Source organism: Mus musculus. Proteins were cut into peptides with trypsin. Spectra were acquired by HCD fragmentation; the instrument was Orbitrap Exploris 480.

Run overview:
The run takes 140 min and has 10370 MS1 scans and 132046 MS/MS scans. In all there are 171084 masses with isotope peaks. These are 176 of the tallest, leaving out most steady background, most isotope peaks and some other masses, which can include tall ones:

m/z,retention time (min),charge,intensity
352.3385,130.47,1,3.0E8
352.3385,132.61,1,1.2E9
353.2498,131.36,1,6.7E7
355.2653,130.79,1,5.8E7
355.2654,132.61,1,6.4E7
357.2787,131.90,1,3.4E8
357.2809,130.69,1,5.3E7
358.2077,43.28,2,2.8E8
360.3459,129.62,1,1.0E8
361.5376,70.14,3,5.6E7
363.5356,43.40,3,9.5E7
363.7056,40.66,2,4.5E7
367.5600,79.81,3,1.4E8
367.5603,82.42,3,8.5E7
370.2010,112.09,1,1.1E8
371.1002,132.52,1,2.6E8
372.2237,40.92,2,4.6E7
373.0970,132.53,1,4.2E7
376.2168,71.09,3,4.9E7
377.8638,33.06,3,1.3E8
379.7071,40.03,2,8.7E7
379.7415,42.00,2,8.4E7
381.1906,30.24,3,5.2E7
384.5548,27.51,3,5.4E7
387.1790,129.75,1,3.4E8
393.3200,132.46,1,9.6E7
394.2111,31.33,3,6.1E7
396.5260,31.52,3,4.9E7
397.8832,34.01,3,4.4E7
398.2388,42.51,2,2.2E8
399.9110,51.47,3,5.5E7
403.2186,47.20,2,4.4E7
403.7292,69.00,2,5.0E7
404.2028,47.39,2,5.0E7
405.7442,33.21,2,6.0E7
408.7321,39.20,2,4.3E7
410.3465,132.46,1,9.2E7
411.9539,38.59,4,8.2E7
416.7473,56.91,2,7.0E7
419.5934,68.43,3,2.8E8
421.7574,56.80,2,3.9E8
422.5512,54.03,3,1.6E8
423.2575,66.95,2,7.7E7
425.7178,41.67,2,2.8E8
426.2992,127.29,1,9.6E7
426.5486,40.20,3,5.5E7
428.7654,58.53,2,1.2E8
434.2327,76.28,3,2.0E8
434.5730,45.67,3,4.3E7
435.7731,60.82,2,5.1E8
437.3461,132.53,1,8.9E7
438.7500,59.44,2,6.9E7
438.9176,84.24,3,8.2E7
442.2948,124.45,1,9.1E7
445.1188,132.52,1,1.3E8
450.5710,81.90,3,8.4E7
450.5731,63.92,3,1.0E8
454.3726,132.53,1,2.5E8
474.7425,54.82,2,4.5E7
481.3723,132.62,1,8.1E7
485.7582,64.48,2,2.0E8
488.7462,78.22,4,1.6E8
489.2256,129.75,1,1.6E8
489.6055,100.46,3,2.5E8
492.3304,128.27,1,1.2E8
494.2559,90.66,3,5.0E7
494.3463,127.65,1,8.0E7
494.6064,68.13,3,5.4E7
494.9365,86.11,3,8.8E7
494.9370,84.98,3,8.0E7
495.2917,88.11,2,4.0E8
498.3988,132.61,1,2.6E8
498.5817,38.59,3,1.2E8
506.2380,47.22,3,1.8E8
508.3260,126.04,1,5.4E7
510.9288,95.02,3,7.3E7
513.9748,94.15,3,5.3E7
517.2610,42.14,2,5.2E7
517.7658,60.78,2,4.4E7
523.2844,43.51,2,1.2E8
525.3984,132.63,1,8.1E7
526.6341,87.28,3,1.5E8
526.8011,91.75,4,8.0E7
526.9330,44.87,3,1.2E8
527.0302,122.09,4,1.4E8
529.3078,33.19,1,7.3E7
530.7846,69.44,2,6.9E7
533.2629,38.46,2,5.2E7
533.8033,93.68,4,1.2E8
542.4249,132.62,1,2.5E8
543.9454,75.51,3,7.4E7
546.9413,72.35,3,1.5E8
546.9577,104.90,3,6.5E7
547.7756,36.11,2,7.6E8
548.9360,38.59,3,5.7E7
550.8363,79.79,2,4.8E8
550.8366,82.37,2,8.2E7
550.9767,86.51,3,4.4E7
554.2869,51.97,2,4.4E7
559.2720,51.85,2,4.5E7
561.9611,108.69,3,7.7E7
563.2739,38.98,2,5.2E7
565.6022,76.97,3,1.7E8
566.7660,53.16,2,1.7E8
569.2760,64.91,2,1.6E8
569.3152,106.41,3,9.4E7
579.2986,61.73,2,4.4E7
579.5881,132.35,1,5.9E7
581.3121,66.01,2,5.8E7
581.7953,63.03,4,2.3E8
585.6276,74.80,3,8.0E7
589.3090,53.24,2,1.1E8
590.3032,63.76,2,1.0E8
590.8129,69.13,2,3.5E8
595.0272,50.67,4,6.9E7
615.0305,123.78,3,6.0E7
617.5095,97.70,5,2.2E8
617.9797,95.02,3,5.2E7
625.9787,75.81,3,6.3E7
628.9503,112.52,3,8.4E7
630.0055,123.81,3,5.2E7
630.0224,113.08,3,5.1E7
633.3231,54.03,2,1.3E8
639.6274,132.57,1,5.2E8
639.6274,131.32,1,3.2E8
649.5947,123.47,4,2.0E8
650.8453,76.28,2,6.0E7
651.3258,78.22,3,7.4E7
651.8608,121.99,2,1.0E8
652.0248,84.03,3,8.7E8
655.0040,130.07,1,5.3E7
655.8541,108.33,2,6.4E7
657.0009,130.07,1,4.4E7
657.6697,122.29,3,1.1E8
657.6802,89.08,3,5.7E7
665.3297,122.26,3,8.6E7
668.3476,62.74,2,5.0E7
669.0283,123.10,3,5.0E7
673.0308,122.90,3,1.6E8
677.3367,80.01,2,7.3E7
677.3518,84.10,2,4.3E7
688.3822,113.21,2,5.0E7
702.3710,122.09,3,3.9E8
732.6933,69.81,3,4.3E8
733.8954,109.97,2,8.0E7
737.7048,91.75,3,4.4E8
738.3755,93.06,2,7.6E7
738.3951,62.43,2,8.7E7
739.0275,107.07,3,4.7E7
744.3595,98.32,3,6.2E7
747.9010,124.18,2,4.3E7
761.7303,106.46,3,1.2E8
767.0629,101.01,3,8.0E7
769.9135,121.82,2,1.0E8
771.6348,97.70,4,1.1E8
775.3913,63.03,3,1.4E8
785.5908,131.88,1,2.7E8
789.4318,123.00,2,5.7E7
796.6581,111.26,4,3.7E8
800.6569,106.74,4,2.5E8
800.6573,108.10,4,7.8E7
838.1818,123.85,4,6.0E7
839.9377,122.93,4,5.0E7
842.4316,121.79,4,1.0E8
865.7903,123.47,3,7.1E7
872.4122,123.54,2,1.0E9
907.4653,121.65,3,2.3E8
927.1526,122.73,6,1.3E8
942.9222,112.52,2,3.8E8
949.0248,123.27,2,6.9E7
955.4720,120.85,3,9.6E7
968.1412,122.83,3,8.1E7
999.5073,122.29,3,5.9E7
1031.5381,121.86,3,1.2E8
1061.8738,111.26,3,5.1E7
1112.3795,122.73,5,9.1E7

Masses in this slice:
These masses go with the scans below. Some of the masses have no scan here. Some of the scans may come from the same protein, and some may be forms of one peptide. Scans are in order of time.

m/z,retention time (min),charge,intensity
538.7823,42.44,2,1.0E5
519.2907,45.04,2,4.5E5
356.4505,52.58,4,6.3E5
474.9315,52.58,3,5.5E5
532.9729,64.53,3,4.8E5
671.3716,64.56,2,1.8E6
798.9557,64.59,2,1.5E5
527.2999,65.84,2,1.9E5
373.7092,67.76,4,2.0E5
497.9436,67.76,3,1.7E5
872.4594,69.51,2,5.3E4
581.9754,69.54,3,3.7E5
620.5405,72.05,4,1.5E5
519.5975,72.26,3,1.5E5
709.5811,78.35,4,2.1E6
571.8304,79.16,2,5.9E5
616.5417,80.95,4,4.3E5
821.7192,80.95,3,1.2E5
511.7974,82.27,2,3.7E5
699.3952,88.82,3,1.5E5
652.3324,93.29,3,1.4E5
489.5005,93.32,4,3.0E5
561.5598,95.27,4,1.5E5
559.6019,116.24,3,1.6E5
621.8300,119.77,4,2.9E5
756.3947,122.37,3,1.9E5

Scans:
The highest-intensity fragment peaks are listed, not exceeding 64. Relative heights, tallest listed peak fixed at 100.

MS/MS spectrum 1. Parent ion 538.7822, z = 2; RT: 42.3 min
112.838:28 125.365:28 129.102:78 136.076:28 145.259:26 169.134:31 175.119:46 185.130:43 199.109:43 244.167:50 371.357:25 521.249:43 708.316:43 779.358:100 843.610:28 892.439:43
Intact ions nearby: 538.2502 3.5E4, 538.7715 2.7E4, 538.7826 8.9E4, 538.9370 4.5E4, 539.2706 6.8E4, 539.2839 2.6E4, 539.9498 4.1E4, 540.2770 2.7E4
Ions assigned:
m/z 779.36: y7
m/z 175.12: y1
m/z 708.32: y6
m/z 185.13: b2
m/z 892.44: y8
Leading candidate: ALIAEETSSR (0.90)

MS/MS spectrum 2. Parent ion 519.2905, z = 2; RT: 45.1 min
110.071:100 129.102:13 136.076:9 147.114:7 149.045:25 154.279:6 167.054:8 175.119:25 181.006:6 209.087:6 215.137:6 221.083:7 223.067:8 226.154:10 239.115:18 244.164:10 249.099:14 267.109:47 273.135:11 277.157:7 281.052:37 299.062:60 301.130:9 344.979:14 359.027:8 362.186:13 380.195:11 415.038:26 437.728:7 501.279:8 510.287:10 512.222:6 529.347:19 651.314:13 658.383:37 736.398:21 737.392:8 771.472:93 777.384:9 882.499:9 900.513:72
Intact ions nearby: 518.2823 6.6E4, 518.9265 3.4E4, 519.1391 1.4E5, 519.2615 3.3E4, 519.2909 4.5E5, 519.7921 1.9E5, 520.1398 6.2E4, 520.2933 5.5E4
Ions assigned:
m/z 110.07: imm H
m/z 771.47: y7
m/z 900.51: y8
m/z 267.11: b2
m/z 658.38: y6
m/z 175.12: y1
m/z 529.35: y5
m/z 239.12: a2
m/z 249.10: b2-H2O
m/z 362.19: b3-H2O
m/z 651.31: b6
m/z 380.20: b3
m/z 510.29: precursor-H2O^2
m/z 882.50: y8-H2O
Leading candidate: HEIEAAIVR (0.99)

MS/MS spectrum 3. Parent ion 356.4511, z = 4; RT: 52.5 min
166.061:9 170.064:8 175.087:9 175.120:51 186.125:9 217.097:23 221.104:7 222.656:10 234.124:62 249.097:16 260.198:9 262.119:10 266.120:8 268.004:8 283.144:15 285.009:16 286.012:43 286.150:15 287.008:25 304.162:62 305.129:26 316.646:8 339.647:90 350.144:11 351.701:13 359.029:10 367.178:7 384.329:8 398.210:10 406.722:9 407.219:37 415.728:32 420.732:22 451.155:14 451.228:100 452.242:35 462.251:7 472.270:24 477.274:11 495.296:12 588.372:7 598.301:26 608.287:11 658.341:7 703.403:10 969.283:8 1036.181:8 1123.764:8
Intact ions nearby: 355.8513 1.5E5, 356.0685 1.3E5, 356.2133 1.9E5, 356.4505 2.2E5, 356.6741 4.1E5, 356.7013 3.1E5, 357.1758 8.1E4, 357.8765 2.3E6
Ions assigned:
m/z 175.12: y1
m/z 407.22: y6-NH3^2
m/z 415.73: y6^2
m/z 472.27: y7^2
m/z 249.10: b2-NH3
m/z 351.70: y5^2
m/z 350.14: b3-NH3
m/z 222.66: y3^2
m/z 175.09: b3-H2O^2
m/z 406.72: y6-H2O^2
m/z 266.12: b2
m/z 462.25: b4-H2O
m/z 367.18: b3
Leading candidate: QHTLLQEELRR (0.99)

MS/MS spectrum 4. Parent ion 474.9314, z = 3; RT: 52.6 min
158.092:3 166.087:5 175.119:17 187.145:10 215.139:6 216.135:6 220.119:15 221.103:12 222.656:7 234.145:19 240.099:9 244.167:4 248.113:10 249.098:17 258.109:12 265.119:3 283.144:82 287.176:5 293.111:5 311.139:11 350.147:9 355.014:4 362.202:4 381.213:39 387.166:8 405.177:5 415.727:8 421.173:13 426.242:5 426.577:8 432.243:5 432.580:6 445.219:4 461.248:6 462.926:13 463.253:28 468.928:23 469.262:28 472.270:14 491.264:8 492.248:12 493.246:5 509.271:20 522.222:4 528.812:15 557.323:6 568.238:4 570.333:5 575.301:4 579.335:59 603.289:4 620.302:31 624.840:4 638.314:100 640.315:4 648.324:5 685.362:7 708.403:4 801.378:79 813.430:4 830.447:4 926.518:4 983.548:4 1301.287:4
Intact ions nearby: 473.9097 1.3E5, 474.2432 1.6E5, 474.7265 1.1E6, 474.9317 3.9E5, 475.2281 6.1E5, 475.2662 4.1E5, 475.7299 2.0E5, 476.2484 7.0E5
The same neutral mass as scan 3, at another charge and at about the same time. Recurring here: that scan's y1, y3^2, y6^2 and y7^2.
Ions assigned:
m/z 579.34: y9^2
m/z 469.26: precursor-H2O^3+i
m/z 468.93: precursor-H2O^3
m/z 175.12: y1
m/z 249.10: b2-NH3
m/z 528.81: y8^2
m/z 472.27: y7^2
m/z 248.11: b2-H2O
m/z 350.15: b3-NH3
m/z 415.73: y6^2
m/z 685.36: y5-NH3
m/z 222.66: y3^2
m/z 432.58: y10^3+i
m/z 570.33: y9-H2O^2
m/z 287.18: y4^2
m/z 432.24: y10^3
m/z 624.84: b10^2
m/z 830.45: y6
m/z 158.09: y1-NH3
Leading candidate: QHTLLQEELRR (0.99)
Probably co-isolated: FYEQFSK (2+, m/z 474.73): y2 234.15, b2 311.14, y3 381.21, y4 509.27, b4 568.24, y5 638.31, y6 801.38

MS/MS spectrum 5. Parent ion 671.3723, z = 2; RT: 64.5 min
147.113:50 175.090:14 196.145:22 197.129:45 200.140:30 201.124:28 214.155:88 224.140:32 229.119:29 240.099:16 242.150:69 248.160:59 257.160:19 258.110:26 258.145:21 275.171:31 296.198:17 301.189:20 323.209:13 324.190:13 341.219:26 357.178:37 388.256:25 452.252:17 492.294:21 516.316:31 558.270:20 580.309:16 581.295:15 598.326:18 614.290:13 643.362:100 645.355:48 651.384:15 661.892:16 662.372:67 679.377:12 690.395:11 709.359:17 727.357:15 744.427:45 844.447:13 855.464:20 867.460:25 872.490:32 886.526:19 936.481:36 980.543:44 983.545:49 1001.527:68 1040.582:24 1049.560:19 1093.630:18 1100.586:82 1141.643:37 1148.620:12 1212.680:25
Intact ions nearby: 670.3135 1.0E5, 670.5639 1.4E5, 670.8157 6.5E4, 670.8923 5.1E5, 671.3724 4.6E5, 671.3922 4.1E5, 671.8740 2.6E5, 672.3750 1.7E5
Ions assigned:
m/z 214.16: a2
m/z 1100.59: y9
m/z 242.15: b2
m/z 1001.53: y8
m/z 662.37: precursor-H2O^2
m/z 147.11: y1
m/z 645.36: y5
m/z 744.43: y6
m/z 357.18: int(VEQ)
m/z 936.48: b8-H2O
m/z 872.49: y7
m/z 224.14: b2-H2O
m/z 275.17: y2
m/z 516.32: y4
m/z 229.12: int(VE)
m/z 201.12: int(VE-CO)
m/z 341.22: b3
m/z 258.11: int(EQ)
m/z 388.26: y3
m/z 258.15: y2-NH3
m/z 855.46: y7-NH3
m/z 257.16: y2-H2O
m/z 1049.56: b9-H2O
m/z 598.33: b5
m/z 452.25: b4-H2O
m/z 580.31: b5-H2O
m/z 240.10: int(EQ-H2O)
m/z 581.30: b5-NH3
m/z 324.19: b3-NH3
m/z 323.21: b3-H2O
m/z 679.38: b6-H2O
Leading candidate: QLVEQVEQIQK (0.99)

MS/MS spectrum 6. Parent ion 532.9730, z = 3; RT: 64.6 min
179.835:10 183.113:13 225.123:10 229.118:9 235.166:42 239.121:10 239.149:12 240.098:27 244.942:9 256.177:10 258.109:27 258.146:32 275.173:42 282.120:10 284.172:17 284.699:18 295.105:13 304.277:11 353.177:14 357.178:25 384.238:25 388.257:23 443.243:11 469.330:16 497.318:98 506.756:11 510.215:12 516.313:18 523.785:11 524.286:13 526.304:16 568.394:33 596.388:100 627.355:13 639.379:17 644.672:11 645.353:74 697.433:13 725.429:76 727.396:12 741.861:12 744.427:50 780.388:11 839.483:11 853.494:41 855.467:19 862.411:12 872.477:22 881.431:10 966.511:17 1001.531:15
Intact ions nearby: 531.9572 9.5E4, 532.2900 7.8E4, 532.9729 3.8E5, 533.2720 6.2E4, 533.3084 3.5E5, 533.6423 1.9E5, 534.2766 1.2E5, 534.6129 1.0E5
Compared with scan 5, this peptide measures about 255.17 Da heavier. Shared peaks include scan 5's y2, y3, y4, y5, y6, y7 and y8. Moved by the same mass: scan 5's b2 to 497.32 (b4 here), b3 to 596.39 (b5 here), b5 to 853.49 (b7 here).
Ions assigned:
m/z 596.39: b5
m/z 497.32: b4
m/z 725.43: b6
m/z 645.35: y5
m/z 744.43: y6
m/z 275.17: y2
m/z 853.49: b7
m/z 568.39: a5
m/z 258.15: y2-NH3
m/z 240.10: int(EQ-H2O)
m/z 258.11: int(EQ)
m/z 384.24: b3
m/z 357.18: int(VEQ)
m/z 388.26: y3
m/z 872.48: y7
m/z 855.47: y7-NH3
m/z 516.31: y4
m/z 1001.53: y8
m/z 627.36: y5-H2O
m/z 697.43: a6
m/z 727.40: y6-NH3
m/z 239.15: b2-NH3
m/z 256.18: b2
m/z 229.12: int(VE)
Leading candidate: VRQLVEQVEQIQK (0.99)

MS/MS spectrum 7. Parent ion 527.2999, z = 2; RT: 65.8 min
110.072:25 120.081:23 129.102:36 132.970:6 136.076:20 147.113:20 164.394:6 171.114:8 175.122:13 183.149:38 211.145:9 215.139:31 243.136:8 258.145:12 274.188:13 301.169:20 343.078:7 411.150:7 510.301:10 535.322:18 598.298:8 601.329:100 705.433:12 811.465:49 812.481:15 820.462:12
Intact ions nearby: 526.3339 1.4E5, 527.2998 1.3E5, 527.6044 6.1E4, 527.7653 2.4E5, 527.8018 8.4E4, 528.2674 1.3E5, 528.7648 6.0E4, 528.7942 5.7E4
Ions assigned:
m/z 601.33: y5
m/z 811.47: y7
m/z 183.15: int(PI-CO)
m/z 215.14: a2
m/z 301.17: y5^2
m/z 274.19: y2
m/z 175.12: y1
m/z 211.15: int(PI)
m/z 243.14: b2
Leading candidate: LEPIPTEVR (0.95)

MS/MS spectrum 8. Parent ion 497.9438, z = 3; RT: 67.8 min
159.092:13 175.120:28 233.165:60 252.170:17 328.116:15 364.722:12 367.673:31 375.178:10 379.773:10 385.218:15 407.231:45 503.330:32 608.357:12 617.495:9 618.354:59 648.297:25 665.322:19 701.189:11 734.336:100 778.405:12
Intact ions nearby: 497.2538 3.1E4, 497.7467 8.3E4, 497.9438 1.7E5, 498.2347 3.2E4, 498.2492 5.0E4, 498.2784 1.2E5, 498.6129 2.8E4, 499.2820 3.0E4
Ions assigned:
m/z 618.35: y5
m/z 503.33: y4
m/z 175.12: y1
m/z 648.30: b5
m/z 252.17: y4^2
m/z 608.36: y10^2
Leading candidate: FEKDQIIDSLKR (0.90)

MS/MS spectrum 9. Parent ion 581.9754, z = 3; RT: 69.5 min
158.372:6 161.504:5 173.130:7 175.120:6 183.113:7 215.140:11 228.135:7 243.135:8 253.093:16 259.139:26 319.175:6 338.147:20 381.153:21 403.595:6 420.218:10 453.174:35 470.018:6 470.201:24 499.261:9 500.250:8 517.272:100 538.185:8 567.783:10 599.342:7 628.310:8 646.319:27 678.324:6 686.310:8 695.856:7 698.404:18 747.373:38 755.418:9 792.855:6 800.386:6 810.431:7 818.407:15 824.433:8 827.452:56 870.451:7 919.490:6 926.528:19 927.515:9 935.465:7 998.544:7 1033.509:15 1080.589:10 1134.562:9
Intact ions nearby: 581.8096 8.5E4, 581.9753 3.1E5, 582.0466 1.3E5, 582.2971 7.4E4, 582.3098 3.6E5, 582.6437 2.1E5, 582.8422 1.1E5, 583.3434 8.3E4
Ions assigned:
m/z 517.27: y5
m/z 827.45: b7
m/z 747.37: y7
m/z 646.32: y6
m/z 259.14: y5^2
m/z 926.53: b8
m/z 698.40: b6
m/z 818.41: y8
m/z 215.14: int(LE-CO)
m/z 1080.59: b10-H2O
m/z 420.22: y4
m/z 499.26: y5-H2O
m/z 628.31: y6-H2O
m/z 500.25: y5-NH3
m/z 243.14: int(LE)
m/z 686.31: y13-H2O^2
m/z 810.43: b7-NH3
m/z 599.34: b5
m/z 800.39: y8-H2O
m/z 175.12: y1
m/z 319.18: y3
Leading candidate: KLLEDVEVATEPTGSR (0.99)

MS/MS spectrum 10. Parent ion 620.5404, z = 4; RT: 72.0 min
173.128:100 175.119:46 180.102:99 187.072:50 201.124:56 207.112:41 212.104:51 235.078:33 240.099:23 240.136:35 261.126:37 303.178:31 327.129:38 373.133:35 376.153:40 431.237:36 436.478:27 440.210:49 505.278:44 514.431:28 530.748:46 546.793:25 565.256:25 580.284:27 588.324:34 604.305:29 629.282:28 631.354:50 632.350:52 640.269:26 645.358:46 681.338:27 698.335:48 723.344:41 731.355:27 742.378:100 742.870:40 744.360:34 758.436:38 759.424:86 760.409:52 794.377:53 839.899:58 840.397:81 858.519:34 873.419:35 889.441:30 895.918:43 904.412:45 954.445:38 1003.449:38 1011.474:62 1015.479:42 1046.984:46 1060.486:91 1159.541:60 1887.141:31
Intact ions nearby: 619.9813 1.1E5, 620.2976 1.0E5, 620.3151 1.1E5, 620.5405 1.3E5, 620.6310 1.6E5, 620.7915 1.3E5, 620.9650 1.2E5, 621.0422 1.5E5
Ions assigned:
m/z 173.13: a2
m/z 840.40: y15^2+i
m/z 1011.47: y18^2
m/z 839.90: y15^2
m/z 201.12: b2
m/z 794.38: y7
m/z 440.21: b5-H2O
m/z 698.34: y19^3
m/z 175.12: y1
m/z 1046.98: y19^2
m/z 904.41: y16^2
m/z 505.28: y4
m/z 895.92: y16-NH3^2
m/z 723.34: y6
m/z 373.13: int(GEAD)
m/z 240.14: b3-H2O
m/z 629.28: b12^2
Leading candidate: VTGEADVEFATHEEAVAAM[Oxidation]SKDR (0.90)

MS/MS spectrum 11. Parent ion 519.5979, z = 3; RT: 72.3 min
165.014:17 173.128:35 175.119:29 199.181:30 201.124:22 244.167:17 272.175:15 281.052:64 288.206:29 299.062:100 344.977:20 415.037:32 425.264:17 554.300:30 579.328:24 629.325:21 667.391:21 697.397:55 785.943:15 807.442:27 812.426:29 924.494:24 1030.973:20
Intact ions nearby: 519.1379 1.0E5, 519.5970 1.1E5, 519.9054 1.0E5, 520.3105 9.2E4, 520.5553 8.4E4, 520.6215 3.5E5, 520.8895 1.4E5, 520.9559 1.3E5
Ions assigned:
m/z 554.30: y4
m/z 175.12: y1
m/z 288.21: y2
m/z 924.49: y7
m/z 667.39: y5
m/z 425.26: y3
Leading candidate: FGNQSVEQIEHLR (0.99)

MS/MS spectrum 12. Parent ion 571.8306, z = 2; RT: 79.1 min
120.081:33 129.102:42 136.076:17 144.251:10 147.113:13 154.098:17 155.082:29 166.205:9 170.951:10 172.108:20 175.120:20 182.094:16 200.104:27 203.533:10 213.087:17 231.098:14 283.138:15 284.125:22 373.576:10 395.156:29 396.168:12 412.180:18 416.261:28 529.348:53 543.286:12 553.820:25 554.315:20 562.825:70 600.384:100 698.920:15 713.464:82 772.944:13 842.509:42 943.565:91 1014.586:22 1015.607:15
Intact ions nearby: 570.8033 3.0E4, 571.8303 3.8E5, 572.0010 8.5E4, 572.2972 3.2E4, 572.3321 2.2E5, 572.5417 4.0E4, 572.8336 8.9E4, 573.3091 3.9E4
Ions assigned:
m/z 600.38: y5
m/z 943.57: y8
m/z 713.46: y6
m/z 562.83: precursor-H2O^2
m/z 529.35: y4
m/z 842.51: y7
m/z 416.26: y3
m/z 200.10: b2
m/z 284.13: b3-NH3
m/z 1014.59: y9
m/z 172.11: a2
m/z 175.12: y1
m/z 412.18: b4-H2O
m/z 213.09: int(TE-H2O)
m/z 182.09: b2-H2O
m/z 283.14: b3-H2O
m/z 231.10: int(TE)
m/z 543.29: b5
Leading candidate: QATELALLQR (0.99)

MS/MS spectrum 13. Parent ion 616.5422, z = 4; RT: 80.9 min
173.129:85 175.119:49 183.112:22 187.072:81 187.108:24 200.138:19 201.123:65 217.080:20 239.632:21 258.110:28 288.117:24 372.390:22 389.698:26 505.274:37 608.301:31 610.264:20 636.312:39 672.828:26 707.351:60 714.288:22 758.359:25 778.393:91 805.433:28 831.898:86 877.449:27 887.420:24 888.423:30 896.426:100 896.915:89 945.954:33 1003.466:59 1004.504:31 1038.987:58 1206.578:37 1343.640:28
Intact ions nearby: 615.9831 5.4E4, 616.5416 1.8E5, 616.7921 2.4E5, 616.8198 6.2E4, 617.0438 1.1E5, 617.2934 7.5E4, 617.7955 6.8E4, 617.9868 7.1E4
Against scan 10, the neutral mass is about 15.99 Da lighter. Recurring here: scan 10's b2, y1 and y4. Shifted by that mass, divided by the ion's charge: that scan's y6 to 707.35, y7 to 778.39, y15^2 to 831.90, y16^2 to 896.43, y18^2 to 1003.47.
Ions assigned:
m/z 896.43: y16^2
m/z 778.39: y7
m/z 831.90: y15^2
m/z 173.13: a2
m/z 187.07: int(GE)
m/z 201.12: b2
m/z 707.35: y6
m/z 1003.47: y18^2
m/z 1038.99: y19^2
m/z 175.12: y1
m/z 636.31: y5
m/z 505.27: y4
m/z 1206.58: y11
m/z 945.95: y17^2
m/z 258.11: int(GEA)
m/z 1343.64: y12
m/z 877.45: y8
m/z 389.70: y7^2
m/z 758.36: y14^2
m/z 887.42: y16-H2O^2
m/z 288.12: int(TGE)
m/z 183.11: b2-H2O
Leading candidate: VTGEADVEFATHEEAVAAMSKDR (0.99)

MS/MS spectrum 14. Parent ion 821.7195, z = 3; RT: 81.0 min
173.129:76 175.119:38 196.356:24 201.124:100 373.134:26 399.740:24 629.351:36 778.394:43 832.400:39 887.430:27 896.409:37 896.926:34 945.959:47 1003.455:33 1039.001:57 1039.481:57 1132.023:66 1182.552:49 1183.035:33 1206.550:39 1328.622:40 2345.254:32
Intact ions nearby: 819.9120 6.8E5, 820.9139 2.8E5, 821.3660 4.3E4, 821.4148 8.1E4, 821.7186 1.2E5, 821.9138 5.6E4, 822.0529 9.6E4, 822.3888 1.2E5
The same neutral mass as scan 13, at another charge and at about the same time. Recurring here: scan 13's b2, y1, y7, y16^2, y17^2, y18^2 and y19^2.
Ions assigned:
m/z 201.12: b2
m/z 173.13: a2
m/z 1132.02: y21^2
m/z 1039.00: y19^2
m/z 1182.55: y22^2
m/z 945.96: y17^2
m/z 778.39: y7
m/z 175.12: y1
m/z 896.41: y16^2
m/z 1003.46: y18^2
m/z 887.43: y16-H2O^2
m/z 373.13: int(GEAD)
Leading candidate: VTGEADVEFATHEEAVAAMSKDR (0.90)

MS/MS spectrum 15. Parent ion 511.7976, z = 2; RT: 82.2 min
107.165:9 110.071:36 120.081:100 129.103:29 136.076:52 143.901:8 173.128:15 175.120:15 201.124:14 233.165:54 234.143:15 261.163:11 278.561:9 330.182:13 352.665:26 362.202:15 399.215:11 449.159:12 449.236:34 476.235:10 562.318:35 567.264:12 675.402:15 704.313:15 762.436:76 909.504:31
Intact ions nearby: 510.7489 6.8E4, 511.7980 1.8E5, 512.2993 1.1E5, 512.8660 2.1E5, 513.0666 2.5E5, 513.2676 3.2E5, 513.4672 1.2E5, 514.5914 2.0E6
Ions assigned:
m/z 120.08: imm F
m/z 762.44: y7
m/z 233.17: a2
m/z 562.32: y5
m/z 449.24: y4
m/z 909.50: y8
m/z 129.10: y1-H2O
m/z 675.40: y6
m/z 173.13: int(SI-CO)
m/z 234.14: y2
m/z 362.20: y3
m/z 201.12: int(SI)
m/z 330.18: b3-H2O
m/z 261.16: b2
Leading candidate: IFSILSQSK (0.99)

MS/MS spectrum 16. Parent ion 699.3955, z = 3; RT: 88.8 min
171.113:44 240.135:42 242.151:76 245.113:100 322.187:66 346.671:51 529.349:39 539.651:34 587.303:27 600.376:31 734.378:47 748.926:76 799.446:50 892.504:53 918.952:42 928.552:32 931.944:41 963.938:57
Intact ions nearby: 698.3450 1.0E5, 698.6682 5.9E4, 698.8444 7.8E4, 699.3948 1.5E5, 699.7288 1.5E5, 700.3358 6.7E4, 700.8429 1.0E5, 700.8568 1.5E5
Ions assigned:
m/z 242.15: b3
m/z 748.93: y13^2
m/z 892.50: y16^2
m/z 799.45: y14^2
m/z 529.35: y4
m/z 600.38: y5
Leading candidate: AAVASVTPEKQATELALLQR (0.90)

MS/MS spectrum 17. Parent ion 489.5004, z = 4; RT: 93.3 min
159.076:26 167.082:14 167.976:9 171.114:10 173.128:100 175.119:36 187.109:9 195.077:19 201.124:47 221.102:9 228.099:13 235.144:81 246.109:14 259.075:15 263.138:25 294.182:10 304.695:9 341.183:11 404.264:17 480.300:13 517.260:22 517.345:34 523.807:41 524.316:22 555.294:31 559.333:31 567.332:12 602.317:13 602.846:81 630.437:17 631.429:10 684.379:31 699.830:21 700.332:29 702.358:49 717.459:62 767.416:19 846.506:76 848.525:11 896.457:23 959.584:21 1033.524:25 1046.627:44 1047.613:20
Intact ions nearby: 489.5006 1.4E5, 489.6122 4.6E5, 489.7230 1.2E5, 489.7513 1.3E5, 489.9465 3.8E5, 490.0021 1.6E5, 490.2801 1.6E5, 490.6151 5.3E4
Ions assigned:
m/z 173.13: a2
m/z 201.12: b2
m/z 175.12: y1
m/z 700.33: y12^2+i
m/z 1033.52: y9
m/z 896.46: y8
m/z 517.26: y9^2
m/z 699.83: y12^2
m/z 767.42: y7
m/z 567.33: y5
Leading candidate: SLVSAVSFMHEEAGVVHR (0.90)
Probably co-isolated: VYSASLESLLTKR (3+, m/z 489.61): b2 263.14, y3 404.26, y4 517.35, y6 717.46, y7 846.51, y8 959.58

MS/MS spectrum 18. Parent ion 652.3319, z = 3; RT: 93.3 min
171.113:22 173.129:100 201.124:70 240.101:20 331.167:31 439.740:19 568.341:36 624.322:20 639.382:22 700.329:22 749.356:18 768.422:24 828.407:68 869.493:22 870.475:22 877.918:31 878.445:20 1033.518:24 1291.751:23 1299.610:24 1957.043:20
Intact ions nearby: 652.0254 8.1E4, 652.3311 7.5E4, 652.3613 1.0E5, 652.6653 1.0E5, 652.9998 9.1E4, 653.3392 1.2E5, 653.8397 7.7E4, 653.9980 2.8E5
Ions assigned:
m/z 173.13: a2
m/z 201.12: b2
m/z 828.41: y15^2
m/z 877.92: y16^2
m/z 1299.61: b12-H2O
m/z 1033.52: y9
m/z 171.11: int(AV)
m/z 878.45: y8-H2O
m/z 749.36: y13^2
Leading candidate: SLVSAVSFMHEEAGVVHR (0.60)

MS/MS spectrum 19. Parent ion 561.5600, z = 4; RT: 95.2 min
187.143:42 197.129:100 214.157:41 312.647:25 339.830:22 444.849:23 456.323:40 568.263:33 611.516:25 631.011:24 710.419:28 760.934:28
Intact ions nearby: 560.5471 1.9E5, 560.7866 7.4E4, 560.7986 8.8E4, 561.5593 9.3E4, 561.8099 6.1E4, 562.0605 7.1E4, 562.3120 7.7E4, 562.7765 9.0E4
Ions assigned:
m/z 214.16: a2
m/z 456.32: y4
m/z 568.26: b5-H2O
m/z 710.42: y13^2
m/z 760.93: y14^2
Leading candidate: QISQEHTPVALEAHFVPLVK (0.60)

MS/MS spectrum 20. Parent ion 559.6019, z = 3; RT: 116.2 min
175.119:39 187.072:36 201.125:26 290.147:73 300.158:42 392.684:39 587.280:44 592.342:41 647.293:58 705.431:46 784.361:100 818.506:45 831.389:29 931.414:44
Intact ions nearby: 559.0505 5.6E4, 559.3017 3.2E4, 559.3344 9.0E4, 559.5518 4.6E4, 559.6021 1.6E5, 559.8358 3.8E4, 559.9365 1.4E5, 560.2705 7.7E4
Ions assigned:
m/z 784.36: y6
m/z 290.15: y2
m/z 647.29: y5
m/z 587.28: y9^2
m/z 931.41: y7
m/z 392.68: y6^2
m/z 175.12: y1
m/z 187.07: b2
Leading candidate: EGAFVELFHEIDDR (0.99)

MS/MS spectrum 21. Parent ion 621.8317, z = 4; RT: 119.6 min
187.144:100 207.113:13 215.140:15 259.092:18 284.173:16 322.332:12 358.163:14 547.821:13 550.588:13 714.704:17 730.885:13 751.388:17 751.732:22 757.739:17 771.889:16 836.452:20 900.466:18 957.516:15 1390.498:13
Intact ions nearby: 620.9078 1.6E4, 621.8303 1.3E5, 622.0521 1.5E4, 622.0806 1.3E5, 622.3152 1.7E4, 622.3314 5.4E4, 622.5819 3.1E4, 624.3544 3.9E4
Ions assigned:
m/z 187.14: a2
m/z 259.09: int(EE)
m/z 900.47: y15^2
m/z 284.17: y2
m/z 215.14: b2
m/z 358.16: int(EEV)
m/z 547.82: y9^2
Leading candidate: TIEEVIEKGFEDDRIEALLHK (0.90)

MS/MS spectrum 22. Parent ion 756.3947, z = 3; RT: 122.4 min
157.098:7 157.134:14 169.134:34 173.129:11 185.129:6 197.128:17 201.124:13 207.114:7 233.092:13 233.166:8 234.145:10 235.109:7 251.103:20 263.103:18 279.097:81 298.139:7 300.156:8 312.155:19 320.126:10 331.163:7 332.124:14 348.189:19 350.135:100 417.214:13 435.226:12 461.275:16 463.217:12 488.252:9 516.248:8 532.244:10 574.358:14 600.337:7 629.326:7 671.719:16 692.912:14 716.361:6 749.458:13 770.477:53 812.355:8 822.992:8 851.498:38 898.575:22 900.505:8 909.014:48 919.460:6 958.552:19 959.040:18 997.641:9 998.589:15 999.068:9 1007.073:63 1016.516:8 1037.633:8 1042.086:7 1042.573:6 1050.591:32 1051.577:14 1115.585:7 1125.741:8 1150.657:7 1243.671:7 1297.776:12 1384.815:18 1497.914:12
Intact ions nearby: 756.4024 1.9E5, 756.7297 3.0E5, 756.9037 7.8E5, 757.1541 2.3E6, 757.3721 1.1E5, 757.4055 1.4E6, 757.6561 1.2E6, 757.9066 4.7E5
Ions assigned: none
Leading candidate: unassigned

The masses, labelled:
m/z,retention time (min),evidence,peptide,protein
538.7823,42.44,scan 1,ALIAEETSSR,Tbc1d8
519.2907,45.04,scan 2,HEIEAAIVR,Cul3
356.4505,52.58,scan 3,QHTLLQEELRR,Arhgef2
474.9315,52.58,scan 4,QHTLLQEELRR,Arhgef2
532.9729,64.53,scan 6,VRQLVEQVEQIQK,Tmed9
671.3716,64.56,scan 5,QLVEQVEQIQK,Tmed9
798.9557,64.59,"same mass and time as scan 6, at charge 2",VRQLVEQVEQIQK,Tmed9
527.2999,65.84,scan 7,LEPIPTEVR,Abca1
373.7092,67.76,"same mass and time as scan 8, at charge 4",FEKDQIIDSLKR,Scyl2
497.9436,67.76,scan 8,FEKDQIIDSLKR,Scyl2
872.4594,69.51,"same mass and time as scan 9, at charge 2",KLLEDVEVATEPTGSR,Igbp1
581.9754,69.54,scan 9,KLLEDVEVATEPTGSR,Igbp1
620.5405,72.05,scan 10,VTGEADVEFATHEEAVAAM[Oxidation]SKDR,Hnrnpf
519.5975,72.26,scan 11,FGNQSVEQIEHLR,Tbc1d8
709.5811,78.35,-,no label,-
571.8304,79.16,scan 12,QATELALLQR,Arhgef2
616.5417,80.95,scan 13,VTGEADVEFATHEEAVAAMSKDR,Hnrnpf
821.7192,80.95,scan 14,VTGEADVEFATHEEAVAAMSKDR,Hnrnpf
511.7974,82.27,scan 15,IFSILSQSK,Abca1
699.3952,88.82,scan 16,AAVASVTPEKQATELALLQR,Arhgef2
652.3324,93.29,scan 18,SLVSAVSFMHEEAGVVHR (uncertain),"Rps6ka4, if the peptide is right"
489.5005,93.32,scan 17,SLVSAVSFMHEEAGVVHR,Rps6ka4
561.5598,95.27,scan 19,QISQEHTPVALEAHFVPLVK (uncertain),"Ppp2r1b, if the peptide is right"
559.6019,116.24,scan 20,EGAFVELFHEIDDR,Abca1
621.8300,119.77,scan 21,TIEEVIEKGFEDDRIEALLHK,Pitrm1
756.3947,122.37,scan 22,no label,-

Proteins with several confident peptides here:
- Scans 1 and 11: 2 peptides of TBC1 domain family member 8 (Tbc1d8, Q9Z1A9). These scans cover residues 120-129 and 770-782 of its 1134 residues.
- Scans 3, 4, 12 and 16: 3 peptides of Rho guanine nucleotide exchange factor 2 (Arhgef2, Q60875). These scans cover residues 789-819 of its 985 residues.
- Scans 5 and 6: 2 peptides of Transmembrane emp24 domain-containing protein 9 (Tmed9, Q99KF1). These scans cover residues 168-180 of its 235 residues.
- Scans 7, 15 and 20: 3 peptides of Phospholipid-transporting ATPase ABCA1 (Abca1, P41233). These scans cover residues 510-518, 1215-1228 and 2190-2198 of its 2261 residues.